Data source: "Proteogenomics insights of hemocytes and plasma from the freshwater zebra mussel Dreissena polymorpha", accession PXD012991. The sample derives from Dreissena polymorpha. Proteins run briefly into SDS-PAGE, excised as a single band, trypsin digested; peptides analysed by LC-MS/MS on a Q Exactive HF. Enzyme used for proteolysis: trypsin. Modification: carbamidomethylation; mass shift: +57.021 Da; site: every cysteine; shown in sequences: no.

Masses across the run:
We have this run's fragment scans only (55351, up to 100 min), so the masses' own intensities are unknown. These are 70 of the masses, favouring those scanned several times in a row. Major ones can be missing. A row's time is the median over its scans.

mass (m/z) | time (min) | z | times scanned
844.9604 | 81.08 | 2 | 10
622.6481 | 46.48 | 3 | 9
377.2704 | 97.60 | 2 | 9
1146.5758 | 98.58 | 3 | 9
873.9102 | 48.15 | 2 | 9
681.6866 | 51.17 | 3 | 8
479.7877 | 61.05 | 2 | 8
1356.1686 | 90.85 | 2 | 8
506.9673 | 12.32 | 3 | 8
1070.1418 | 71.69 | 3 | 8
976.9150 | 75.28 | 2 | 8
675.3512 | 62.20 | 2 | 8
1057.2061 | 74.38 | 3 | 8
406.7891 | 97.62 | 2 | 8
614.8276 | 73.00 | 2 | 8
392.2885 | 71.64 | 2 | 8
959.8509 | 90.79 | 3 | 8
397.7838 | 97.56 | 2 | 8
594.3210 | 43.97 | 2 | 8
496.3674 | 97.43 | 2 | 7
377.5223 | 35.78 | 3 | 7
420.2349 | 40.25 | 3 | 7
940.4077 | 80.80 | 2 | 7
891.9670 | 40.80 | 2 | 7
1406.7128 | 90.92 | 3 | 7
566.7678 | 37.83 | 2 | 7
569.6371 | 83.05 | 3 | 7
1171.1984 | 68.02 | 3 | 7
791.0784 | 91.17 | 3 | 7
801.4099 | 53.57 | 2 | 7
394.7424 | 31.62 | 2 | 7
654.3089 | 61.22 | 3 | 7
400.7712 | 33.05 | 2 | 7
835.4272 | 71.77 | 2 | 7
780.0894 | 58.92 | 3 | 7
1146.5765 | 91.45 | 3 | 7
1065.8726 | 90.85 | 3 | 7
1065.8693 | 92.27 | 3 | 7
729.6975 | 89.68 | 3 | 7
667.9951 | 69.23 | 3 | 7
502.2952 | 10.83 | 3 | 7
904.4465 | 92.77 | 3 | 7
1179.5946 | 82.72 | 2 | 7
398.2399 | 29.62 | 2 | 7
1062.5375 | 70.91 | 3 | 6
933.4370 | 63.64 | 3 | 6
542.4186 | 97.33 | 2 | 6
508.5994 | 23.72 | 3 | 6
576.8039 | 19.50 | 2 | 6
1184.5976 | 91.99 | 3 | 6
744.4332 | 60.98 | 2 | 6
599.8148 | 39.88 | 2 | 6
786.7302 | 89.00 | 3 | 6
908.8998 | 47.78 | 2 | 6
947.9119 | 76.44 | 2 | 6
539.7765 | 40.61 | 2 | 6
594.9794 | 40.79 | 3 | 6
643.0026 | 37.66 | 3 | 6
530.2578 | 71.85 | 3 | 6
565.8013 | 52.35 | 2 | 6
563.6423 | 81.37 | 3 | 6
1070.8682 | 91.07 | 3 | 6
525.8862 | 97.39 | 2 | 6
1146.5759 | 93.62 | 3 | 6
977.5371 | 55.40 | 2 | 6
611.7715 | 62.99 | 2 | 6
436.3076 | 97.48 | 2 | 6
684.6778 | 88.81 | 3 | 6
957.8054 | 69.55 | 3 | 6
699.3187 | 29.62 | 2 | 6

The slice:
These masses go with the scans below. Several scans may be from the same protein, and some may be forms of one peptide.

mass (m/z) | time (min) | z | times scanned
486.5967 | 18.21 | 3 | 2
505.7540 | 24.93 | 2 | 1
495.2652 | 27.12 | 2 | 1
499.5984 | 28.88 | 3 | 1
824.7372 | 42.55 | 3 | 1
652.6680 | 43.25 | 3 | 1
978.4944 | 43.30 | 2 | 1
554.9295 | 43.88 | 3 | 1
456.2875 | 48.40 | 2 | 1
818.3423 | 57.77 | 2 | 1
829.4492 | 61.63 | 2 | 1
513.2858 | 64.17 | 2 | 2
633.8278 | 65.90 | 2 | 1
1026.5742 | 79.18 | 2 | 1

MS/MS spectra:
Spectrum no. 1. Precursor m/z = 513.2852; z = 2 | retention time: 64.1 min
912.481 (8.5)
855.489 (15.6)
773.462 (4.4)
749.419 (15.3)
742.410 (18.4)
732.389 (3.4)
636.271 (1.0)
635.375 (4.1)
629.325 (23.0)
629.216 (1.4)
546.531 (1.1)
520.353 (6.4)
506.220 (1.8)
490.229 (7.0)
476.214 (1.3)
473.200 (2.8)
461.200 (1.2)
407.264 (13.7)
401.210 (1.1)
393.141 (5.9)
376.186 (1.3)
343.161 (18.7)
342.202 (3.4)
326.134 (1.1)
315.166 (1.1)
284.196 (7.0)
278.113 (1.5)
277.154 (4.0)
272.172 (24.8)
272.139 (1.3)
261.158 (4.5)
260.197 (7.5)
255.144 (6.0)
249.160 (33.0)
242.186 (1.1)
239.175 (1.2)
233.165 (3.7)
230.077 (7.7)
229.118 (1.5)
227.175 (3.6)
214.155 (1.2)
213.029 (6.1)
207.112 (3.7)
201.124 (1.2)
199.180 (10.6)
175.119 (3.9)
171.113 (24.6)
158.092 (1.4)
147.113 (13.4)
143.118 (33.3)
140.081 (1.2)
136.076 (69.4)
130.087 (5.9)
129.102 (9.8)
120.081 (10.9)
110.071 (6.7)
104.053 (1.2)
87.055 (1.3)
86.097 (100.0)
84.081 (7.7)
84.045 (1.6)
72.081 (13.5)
Putative peptide: LYNDIFLK [99%]
Peak assignments: imm. K-NH3 84.081, imm. L/I 86.097, imm. N 87.055, imm. F 120.081, y1-H2O 129.102, y1-NH3 130.087, imm. Y 136.076, y1 147.113, internal DI-CO 201.124, internal DI 229.118, internal ND 230.077, internal IF-CO 233.165, y2-H2O 242.186, a2 249.160, y2 260.197, internal IF 261.158, b2 277.154, internal YN 278.113, internal NDI 343.161, internal DIF 376.186, internal YND 393.141, y3 407.264, internal NDIF 490.229, b4 506.220, y4 520.353, y5 635.375, y6-NH3 732.389, y6 749.419, y7 912.481

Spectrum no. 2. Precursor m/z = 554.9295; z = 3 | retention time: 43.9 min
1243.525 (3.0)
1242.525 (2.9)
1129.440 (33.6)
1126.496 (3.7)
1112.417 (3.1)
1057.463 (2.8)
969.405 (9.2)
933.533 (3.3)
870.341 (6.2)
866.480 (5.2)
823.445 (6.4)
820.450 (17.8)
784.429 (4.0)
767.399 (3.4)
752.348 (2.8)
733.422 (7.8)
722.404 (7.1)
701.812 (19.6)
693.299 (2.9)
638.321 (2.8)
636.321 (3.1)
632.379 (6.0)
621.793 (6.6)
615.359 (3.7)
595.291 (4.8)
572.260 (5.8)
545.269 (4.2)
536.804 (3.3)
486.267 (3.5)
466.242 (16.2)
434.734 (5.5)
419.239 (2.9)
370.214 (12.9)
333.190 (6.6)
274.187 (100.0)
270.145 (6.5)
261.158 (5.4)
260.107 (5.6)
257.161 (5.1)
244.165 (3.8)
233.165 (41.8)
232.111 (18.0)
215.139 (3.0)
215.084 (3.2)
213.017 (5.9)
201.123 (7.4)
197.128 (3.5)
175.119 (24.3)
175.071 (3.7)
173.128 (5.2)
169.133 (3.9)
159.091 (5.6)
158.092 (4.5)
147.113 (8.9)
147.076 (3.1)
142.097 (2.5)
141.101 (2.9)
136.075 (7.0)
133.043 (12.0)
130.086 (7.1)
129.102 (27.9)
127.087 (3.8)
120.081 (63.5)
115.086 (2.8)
Putative peptide: FICVCDEPRPDVR [99%]
Peak assignments: imm. F 120.081, imm. C(cam) 133.043, y1-NH3 158.092, y1 175.119, internal CV-CO 232.111, a2 233.165, y2-NH3 257.161, internal CV 260.107, b2 261.158, y2 274.187, y6++ 370.214, y7++ 434.734, internal PRPD 466.242, y4 486.267, y9++ 572.260, y10++ 621.793, y11-NH3++ 693.299, y11++ 701.812, y9-NH3 1126.496

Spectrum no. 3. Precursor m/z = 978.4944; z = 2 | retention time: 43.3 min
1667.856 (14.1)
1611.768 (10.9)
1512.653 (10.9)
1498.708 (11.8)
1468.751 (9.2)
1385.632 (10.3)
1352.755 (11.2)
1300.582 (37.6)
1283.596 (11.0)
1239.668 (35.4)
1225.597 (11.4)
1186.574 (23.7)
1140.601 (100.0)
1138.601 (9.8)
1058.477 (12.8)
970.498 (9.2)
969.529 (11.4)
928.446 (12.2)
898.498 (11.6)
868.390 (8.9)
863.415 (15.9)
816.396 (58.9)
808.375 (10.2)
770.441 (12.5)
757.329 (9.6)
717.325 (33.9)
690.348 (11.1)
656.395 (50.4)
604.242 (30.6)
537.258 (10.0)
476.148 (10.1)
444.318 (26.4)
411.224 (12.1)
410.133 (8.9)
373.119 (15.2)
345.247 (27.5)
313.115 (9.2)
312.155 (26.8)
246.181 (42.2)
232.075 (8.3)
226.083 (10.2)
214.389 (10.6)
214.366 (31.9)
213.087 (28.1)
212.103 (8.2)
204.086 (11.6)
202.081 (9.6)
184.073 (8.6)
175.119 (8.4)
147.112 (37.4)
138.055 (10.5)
Putative peptide: KCAEDLVGNAQNPDVVVK [99%]
Peak assignments: y1 147.112, internal NP 212.103, internal PD 213.087, internal CA 232.075, y2 246.181, internal PDV 312.155, y3 345.247, internal PDVV 411.224, y4 444.318, internal CAED 476.148, b5 604.242, y6 656.395, b6 717.325, y7 770.441, b7 816.396, y8 898.498, y9 969.529, b10 1058.477, y11 1140.601, b11 1186.574, y12 1239.668, b12 1300.582, y13 1352.755, b14 1512.653, b15 1611.768, y16 1667.856

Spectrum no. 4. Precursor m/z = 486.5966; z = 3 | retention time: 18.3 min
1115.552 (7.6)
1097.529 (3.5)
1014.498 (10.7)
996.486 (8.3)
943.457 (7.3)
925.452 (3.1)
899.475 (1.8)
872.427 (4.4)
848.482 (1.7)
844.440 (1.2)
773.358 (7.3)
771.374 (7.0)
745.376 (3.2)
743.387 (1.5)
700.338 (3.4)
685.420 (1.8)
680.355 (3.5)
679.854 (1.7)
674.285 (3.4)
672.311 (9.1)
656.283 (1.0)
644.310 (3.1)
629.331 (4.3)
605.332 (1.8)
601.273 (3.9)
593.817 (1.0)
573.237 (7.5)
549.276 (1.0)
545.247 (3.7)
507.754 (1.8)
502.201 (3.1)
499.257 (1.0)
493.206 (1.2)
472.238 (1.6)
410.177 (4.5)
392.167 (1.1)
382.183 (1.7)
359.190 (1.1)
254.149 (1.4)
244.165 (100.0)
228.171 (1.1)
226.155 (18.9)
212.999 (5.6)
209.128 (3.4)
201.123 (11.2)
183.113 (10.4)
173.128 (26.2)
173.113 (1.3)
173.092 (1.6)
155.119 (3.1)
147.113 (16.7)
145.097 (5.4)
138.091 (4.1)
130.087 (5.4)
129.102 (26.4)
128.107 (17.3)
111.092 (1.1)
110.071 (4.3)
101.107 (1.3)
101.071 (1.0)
Putative peptide: FTGLHTK[Carbamyl]ADIPSK [20%]; or [Carbamyl]-FTGLHTKADIPSK [10%]; or anything else [70%]
Same sequence; the site is what is uncertain.
Peak assignments under the best match: imm. K 101.107, imm. H 110.071, y1-H2O 129.102, y1-NH3 130.087, y1 147.113, b9++ 507.754, y11++ 605.332, b8 899.475, b9-H2O 996.486, b9 1014.498

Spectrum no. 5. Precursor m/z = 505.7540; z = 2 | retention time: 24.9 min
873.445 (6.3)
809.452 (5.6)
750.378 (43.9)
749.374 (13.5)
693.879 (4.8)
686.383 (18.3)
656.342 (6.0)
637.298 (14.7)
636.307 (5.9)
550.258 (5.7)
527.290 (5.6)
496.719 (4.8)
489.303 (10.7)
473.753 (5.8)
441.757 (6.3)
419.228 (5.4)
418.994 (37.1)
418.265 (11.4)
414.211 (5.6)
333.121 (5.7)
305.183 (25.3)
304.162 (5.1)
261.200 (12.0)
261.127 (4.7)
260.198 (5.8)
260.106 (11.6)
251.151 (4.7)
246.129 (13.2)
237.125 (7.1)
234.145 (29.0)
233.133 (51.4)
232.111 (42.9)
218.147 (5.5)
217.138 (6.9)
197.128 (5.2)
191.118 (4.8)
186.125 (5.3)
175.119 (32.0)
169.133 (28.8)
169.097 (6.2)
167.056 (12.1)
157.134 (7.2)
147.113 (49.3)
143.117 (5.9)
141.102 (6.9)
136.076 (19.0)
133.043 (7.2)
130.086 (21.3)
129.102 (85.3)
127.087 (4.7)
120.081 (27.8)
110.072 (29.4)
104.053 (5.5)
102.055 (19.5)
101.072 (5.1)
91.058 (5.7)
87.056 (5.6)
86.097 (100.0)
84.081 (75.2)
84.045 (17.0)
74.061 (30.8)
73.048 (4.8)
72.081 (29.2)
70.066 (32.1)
Putative peptide: M[Oxidation]LNM[Oxidation]ALASK [99%]
Peak assignments: imm. K-NH3 84.081, imm. L/I 86.097, imm. N 87.056, imm. M 104.053, y1-H2O 129.102, y1-NH3 130.086, y1 147.113, b2-CH4SO 197.128, a2 233.133, y2 234.145, b2 261.127, y3 305.183, internal NM[Oxidation]A 333.121, y4 418.265, p-CH4SO++ 473.753, y5 489.303, y7-CH4SO 686.383, y7 750.378

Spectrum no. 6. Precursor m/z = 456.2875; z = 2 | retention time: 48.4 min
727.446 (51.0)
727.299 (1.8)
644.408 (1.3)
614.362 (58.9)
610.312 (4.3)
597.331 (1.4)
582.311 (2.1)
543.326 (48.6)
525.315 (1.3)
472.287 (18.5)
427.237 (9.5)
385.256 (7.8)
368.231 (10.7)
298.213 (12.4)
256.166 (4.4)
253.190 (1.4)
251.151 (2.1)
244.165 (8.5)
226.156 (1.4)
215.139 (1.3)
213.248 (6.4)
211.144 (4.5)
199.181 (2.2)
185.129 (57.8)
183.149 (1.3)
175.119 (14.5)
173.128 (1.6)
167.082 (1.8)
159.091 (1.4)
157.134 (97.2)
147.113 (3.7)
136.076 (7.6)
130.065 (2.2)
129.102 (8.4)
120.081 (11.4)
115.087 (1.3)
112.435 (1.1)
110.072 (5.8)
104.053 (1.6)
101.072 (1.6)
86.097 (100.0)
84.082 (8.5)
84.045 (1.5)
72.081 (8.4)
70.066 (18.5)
Putative peptide: AILAASPLR [99%]
Peak assignments: imm. P 70.066, imm. L/I 86.097, a2 157.134, y1 175.119, internal PL-CO 183.149, b2 185.129, internal PL 211.144, internal LAA 256.166, b3 298.213, y3-NH3 368.231, y3 385.256, y4 472.287, y5-H2O 525.315, y5 543.326, y6-NH3 597.331, y6 614.362, y7 727.446

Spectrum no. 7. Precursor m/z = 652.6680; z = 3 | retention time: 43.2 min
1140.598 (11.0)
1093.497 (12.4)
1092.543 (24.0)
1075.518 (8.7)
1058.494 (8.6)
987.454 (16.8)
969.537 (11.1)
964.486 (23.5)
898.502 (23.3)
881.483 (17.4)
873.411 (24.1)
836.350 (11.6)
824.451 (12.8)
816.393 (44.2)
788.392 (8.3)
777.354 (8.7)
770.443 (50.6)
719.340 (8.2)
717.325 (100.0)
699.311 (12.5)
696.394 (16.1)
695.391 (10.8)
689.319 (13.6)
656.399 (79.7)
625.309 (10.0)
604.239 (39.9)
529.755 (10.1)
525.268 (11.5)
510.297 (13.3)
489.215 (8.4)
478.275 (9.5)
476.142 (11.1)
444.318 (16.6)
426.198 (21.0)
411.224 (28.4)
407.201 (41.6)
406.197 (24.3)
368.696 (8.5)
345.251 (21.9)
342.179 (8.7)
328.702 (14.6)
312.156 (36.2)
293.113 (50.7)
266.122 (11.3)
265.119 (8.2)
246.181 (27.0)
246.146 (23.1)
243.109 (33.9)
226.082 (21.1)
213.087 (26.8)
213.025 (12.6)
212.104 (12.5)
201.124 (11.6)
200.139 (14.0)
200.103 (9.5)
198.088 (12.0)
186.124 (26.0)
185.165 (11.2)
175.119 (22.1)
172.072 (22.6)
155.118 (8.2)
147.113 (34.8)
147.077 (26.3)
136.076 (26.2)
The same neutral mass as scan 3, at another charge and at about the same time. The peaks in common include that scan's y2, y3, y4, y6, y7, y8, y9 and y11.
Putative peptide: KCAEDLVGNAQNPDVVVK [99%]
Peak assignments: y1 147.113, internal GN 172.072, internal AQ 200.103, internal NP 212.104, internal PD 213.087, internal QN 243.109, y2 246.181, internal PDV 312.156, y6++ 328.702, internal VGNA 342.179, y3 345.251, internal PDVV 411.224, internal NPDV 426.198, y4 444.318, internal CAED 476.142, b4 489.215, b10++ 529.755, b5 604.239, y6 656.399, b6-H2O 699.311, b6 717.325, y7 770.443, b7 816.393, b8 873.411, y8-NH3 881.483, y8 898.502, y9 969.537, b9 987.454, b10 1058.494, y11 1140.598

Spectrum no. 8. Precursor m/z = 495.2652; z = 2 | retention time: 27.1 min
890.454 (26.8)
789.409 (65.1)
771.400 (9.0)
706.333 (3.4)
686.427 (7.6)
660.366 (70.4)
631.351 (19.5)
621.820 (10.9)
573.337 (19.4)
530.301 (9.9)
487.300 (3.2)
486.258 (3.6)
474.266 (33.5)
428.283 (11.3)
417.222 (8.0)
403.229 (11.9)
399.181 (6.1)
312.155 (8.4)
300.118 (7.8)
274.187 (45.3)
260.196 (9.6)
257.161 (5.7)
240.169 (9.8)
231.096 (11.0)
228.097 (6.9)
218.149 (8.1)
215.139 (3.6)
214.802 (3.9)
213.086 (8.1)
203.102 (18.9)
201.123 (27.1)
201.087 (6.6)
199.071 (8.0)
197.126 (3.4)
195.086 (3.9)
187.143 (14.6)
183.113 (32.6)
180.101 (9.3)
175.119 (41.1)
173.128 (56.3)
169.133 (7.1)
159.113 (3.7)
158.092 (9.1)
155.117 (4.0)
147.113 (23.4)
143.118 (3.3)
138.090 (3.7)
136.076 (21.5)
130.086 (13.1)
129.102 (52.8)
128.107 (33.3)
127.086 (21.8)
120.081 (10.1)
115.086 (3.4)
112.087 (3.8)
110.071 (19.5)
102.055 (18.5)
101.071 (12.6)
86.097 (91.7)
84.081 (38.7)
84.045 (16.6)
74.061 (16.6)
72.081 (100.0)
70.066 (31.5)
Putative peptide: VTESVAEVR [99%]
Peak assignments: imm. V 72.081, imm. T 74.061, imm. E-H2O 84.045, imm. E 102.055, imm. R-NH3 112.087, y1-NH3 158.092, a2 173.128, y1 175.119, b2-H2O 183.113, internal AE 201.087, b2 201.123, internal TE-CO 203.102, internal TE-H2O 213.086, internal TE 231.096, y2-NH3 257.161, y2 274.187, b3-H2O 312.155, y3 403.229, y4 474.266, p-H2O++ 486.258, y5 573.337, y6 660.366, y7-H2O 771.400, y7 789.409, y8 890.454

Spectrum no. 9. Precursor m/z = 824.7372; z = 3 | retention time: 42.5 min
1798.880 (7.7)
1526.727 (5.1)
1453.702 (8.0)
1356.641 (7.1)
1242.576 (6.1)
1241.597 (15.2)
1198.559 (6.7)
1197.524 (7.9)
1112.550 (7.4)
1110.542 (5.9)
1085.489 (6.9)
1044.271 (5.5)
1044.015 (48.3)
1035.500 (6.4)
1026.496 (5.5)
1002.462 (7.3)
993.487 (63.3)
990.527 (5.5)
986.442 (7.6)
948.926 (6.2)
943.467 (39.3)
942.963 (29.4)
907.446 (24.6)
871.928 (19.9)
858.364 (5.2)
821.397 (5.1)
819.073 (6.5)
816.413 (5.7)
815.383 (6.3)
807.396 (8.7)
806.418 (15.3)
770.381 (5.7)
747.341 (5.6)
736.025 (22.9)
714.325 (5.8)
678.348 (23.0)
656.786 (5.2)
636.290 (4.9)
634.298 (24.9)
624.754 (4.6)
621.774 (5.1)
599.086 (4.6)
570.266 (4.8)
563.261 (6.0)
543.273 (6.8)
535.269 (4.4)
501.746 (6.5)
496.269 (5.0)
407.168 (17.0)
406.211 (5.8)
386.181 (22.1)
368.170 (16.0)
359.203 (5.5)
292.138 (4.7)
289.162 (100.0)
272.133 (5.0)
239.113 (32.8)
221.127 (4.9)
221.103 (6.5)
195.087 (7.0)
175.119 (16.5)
Putative peptide: FTHTTAATTAAALPDRPDMVDNR [99%]
Peak assignments: y1 175.119, internal TH-H2O 221.103, a2 221.127, internal TH 239.113, y2-NH3 272.133, y2 289.162, b3-H2O 368.170, b3 386.181, y8++ 501.746, b5-H2O 570.266, y5 634.298, b14++ 678.348, y15++ 821.397, y16++ 871.928, y17++ 907.446, y18++ 942.963, y18++ isotope 943.467, y19++ 993.487, y8 1002.462, b20-NH3++ 1026.496, y20-NH3++ 1035.500, y20++ 1044.015, y21++ 1112.550, y10-NH3 1197.524

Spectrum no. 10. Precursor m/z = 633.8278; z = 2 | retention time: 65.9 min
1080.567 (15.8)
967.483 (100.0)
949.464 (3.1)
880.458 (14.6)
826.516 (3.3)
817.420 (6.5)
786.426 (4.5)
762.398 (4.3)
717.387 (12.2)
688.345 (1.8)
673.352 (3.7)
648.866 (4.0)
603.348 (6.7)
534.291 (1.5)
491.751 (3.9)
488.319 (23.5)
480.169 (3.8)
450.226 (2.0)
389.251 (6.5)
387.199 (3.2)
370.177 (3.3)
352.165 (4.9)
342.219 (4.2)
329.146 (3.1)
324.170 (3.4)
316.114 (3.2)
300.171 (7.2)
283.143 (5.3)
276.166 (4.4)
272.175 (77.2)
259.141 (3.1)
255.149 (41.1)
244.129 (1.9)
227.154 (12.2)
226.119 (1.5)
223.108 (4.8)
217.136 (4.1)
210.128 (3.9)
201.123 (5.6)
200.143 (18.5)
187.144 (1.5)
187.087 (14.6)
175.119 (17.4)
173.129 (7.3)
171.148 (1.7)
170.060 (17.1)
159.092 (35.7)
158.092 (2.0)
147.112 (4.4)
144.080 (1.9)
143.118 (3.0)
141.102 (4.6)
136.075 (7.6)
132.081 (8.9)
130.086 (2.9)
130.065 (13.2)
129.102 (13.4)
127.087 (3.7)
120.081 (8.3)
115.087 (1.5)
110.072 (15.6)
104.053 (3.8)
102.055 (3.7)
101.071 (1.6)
Putative peptide: WISYNDVLTR [99%]
Peak assignments: imm. Y 136.075, y1-NH3 158.092, imm. W 159.092, internal IS-CO 173.129, y1 175.119, internal IS 201.123, y2-NH3 259.141, a2 272.175, y2 276.166, b2 300.171, internal NDV 329.146, b3 387.199, y3 389.251, internal SYND 480.169, y4 488.319, y5 603.348, y6 717.387, y7 880.458, y8 967.483, y9 1080.567

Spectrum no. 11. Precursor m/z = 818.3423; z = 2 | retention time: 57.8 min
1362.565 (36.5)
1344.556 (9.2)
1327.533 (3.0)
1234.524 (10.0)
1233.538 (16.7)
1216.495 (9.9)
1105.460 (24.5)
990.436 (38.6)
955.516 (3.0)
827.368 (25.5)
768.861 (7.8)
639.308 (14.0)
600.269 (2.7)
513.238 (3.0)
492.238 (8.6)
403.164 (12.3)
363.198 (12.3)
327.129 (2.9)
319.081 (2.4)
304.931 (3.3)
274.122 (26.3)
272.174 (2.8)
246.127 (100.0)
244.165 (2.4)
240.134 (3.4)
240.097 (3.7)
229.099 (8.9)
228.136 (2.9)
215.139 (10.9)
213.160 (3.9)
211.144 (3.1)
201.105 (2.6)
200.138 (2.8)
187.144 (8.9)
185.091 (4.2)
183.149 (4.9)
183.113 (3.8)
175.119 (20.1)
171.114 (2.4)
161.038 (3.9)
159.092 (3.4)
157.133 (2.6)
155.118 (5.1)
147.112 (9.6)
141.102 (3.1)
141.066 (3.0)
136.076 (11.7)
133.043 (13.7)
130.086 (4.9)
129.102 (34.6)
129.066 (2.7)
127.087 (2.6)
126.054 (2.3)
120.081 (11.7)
Putative peptide: CIEQDYGMFESTR [99%]
Peak assignments: imm. F 120.081, a1 133.043, imm. Y 136.076, y1 175.119, a2 246.127, b2 274.122, y3 363.198, b3 403.164, y4 492.238, y5 639.308, y7 827.368, y8 990.436, y9 1105.460, y10-NH3 1216.495, y11-H2O 1344.556, y11 1362.565

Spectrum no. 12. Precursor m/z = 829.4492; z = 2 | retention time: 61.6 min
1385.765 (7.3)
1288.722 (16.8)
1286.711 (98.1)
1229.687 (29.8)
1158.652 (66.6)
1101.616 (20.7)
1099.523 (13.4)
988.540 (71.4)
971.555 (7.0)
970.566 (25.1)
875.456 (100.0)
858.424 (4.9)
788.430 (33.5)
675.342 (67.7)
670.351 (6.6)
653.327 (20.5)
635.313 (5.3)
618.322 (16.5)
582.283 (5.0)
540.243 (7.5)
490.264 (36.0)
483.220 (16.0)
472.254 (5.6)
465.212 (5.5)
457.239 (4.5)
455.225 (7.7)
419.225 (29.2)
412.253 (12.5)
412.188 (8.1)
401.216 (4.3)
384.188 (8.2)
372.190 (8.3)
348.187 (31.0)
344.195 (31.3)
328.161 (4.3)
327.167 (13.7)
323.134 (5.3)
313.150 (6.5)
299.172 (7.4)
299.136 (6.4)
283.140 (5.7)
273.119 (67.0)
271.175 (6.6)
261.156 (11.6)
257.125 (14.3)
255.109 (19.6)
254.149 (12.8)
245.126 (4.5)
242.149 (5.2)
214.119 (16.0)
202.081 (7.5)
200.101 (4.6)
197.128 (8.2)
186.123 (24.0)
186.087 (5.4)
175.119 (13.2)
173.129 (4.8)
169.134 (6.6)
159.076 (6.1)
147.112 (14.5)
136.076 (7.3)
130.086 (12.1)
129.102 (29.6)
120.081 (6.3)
Putative peptide: ASNVGAGLISLGQAASNK [99%]
Peak assignments: y1-H2O 129.102, y1-NH3 130.086, y1 147.112, b2 159.076, internal GQ 186.087, internal NV-CO 186.123, internal SN 202.081, internal NV 214.119, internal AGL 242.149, a3 245.126, b3-H2O 255.109, internal GQA 257.125, y2 261.156, b3 273.119, internal LGQ 299.172, internal GQAA 328.161, a4 344.195, y3 348.187, b4 372.190, y4-H2O 401.216, b5-NH3 412.188, y4 419.225, y5-H2O 472.254, b6-NH3 483.220, y5 490.264, b7-NH3 540.243, y6 618.322, b8-NH3 653.327, b8 670.351, y7 675.342, y8 788.430, y9-NH3 858.424, y9 875.456, y10 988.540, y11 1101.616, y12 1158.652, y13 1229.687, y14 1286.711, y15 1385.765

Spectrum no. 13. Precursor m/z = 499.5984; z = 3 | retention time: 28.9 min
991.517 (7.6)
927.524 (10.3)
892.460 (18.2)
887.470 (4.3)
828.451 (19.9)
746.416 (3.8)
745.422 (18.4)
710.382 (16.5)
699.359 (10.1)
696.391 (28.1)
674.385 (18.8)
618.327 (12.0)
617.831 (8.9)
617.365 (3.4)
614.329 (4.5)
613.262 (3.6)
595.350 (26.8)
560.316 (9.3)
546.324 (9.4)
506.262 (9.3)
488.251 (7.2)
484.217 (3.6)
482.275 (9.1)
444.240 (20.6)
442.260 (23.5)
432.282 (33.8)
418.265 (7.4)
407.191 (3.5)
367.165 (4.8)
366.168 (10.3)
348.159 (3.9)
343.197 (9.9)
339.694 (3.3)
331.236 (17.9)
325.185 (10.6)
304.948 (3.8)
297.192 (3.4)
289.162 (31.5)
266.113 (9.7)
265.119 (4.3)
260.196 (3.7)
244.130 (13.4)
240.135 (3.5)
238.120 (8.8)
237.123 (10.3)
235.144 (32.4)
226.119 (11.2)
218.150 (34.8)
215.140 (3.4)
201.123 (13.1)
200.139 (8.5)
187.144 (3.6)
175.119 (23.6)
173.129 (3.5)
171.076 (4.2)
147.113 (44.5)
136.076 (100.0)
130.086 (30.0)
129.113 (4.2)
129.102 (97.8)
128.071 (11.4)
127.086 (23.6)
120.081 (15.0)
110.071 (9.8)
Putative peptide: VYDKVM[Oxidation]AGAGASAIK [99%]
Peak assignments: y1-H2O 129.102, y1-NH3 130.086, imm. Y 136.076, y1 147.113, y4-NH3++ 201.123, a2 235.144, y2 260.196, y3 331.236, internal DKV 343.197, internal YDK 407.191, y4 418.265, b4-H2O 488.251, b4 506.262, y6 546.324, y12++ 560.316, y7 617.365, y13++ 617.831, y13++ isotope 618.327, y8 674.385, y14++ 699.359, y9 745.422, b9-CH4SO 887.470, y10 892.460, y11-CH4SO 927.524, y11 991.517

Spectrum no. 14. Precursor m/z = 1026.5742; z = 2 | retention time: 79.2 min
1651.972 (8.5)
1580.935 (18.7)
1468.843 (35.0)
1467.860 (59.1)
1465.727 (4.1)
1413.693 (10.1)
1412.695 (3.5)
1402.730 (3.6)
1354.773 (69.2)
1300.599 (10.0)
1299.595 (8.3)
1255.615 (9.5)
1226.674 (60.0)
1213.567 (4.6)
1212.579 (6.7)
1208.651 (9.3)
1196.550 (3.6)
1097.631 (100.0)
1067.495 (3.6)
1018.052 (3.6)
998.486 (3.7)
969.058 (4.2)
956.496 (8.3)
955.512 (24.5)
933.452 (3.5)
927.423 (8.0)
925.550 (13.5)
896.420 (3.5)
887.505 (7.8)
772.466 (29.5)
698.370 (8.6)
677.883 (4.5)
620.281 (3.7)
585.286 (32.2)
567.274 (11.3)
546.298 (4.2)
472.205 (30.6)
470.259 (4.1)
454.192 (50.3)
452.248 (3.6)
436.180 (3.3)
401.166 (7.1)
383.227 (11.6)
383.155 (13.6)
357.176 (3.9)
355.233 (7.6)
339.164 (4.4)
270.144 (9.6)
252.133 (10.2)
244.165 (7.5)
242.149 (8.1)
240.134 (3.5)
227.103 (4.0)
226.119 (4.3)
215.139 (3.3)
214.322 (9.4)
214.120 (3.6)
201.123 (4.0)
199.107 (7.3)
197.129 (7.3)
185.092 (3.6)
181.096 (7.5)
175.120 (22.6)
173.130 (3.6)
Putative peptide: DSPTAIIKEPIDIISGINR [99%]
Peak assignments: internal IS-CO 173.130, y1 175.120, internal PT-H2O 181.096, internal SP 185.092, internal PT 199.107, internal IS 201.123, internal EP 227.103, internal PTA-H2O 252.133, internal PTA 270.144, internal SPTA 357.176, b4-H2O 383.155, internal PTAI 383.227, b4 401.166, b5-H2O 454.192, b5 472.205, y5 546.298, b6-H2O 567.274, b6 585.286, y12++ 677.883, b7 698.370, y7 772.466, y8 887.505, y17++ 925.550, b9 955.512, y18++ 969.058, p-NH3++ 1018.052, y10 1097.631, y11-H2O 1208.651, y11 1226.674, y12 1354.773, y13 1467.860, y14 1580.935, y15 1651.972

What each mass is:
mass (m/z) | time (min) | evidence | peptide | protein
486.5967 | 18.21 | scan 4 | FTGLHTK[Carbamyl]ADIPSK (only a guess) | Zasp-like motif domain-containing protein (A0A9D4LQ89), if the peptide is right
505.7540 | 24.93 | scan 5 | M[Oxidation]LNM[Oxidation]ALASK | long-chain-fatty-acid--CoA ligase (A0A9D4CYI0)
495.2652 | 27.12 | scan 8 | VTESVAEVR | Succinate--CoA ligase [ADP-forming] subunit beta, mitochondrial (A0A9D4G698)
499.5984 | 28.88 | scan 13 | VYDKVM[Oxidation]AGAGASAIK | long-chain-fatty-acid--CoA ligase (A0A9D4CYI0)
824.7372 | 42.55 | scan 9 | FTHTTAATTAAALPDRPDMVDNR | K Homology domain-containing protein (A0A9D4E5M6)
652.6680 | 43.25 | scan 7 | KCAEDLVGNAQNPDVVVK | Succinate--CoA ligase [ADP-forming] subunit beta, mitochondrial (A0A9D4G698)
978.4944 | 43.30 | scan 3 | KCAEDLVGNAQNPDVVVK | Succinate--CoA ligase [ADP-forming] subunit beta, mitochondrial (A0A9D4G698)
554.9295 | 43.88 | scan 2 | FICVCDEPRPDVR | K Homology domain-containing protein (A0A9D4E5M6)
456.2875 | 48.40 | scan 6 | AILAASPLR | Succinate--CoA ligase [ADP-forming] subunit beta, mitochondrial (A0A9D4G698)
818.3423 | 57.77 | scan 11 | CIEQDYGMFESTR | K Homology domain-containing protein (A0A9D4E5M6)
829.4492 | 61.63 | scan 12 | ASNVGAGLISLGQAASNK | long-chain-fatty-acid--CoA ligase (A0A9D4CYI0)
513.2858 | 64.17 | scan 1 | LYNDIFLK | Succinate--CoA ligase [ADP-forming] subunit beta, mitochondrial (A0A9D4G698)
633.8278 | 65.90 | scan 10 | WISYNDVLTR | long-chain-fatty-acid--CoA ligase (A0A9D4CYI0)
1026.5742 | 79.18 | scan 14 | DSPTAIIKEPIDIISGINR | Succinate--CoA ligase [ADP-forming] subunit beta, mitochondrial (A0A9D4G698)

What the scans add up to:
- Scans 1, 3, 6, 7, 8 and 14: 5 peptides of Succinate--CoA ligase [ADP-forming] subunit beta, mitochondrial (DPMN_137874, A0A9D4G698). These scans cover residues 57-83, 183-201, 228-235 and 404-412 of its 449 residues.
- Scans 2, 9 and 11: 3 peptides of K Homology domain-containing protein (DPMN_174096, A0A9D4E5M6). These scans cover residues 133-145, 399-411 and 530-552 of its 694 residues.
- Scans 5, 10, 12 and 13: 4 peptides of long-chain-fatty-acid--CoA ligase (DPMN_041282, A0A9D4CYI0). These scans cover residues 112-139, 364-378 and 381-389 of its 394 residues.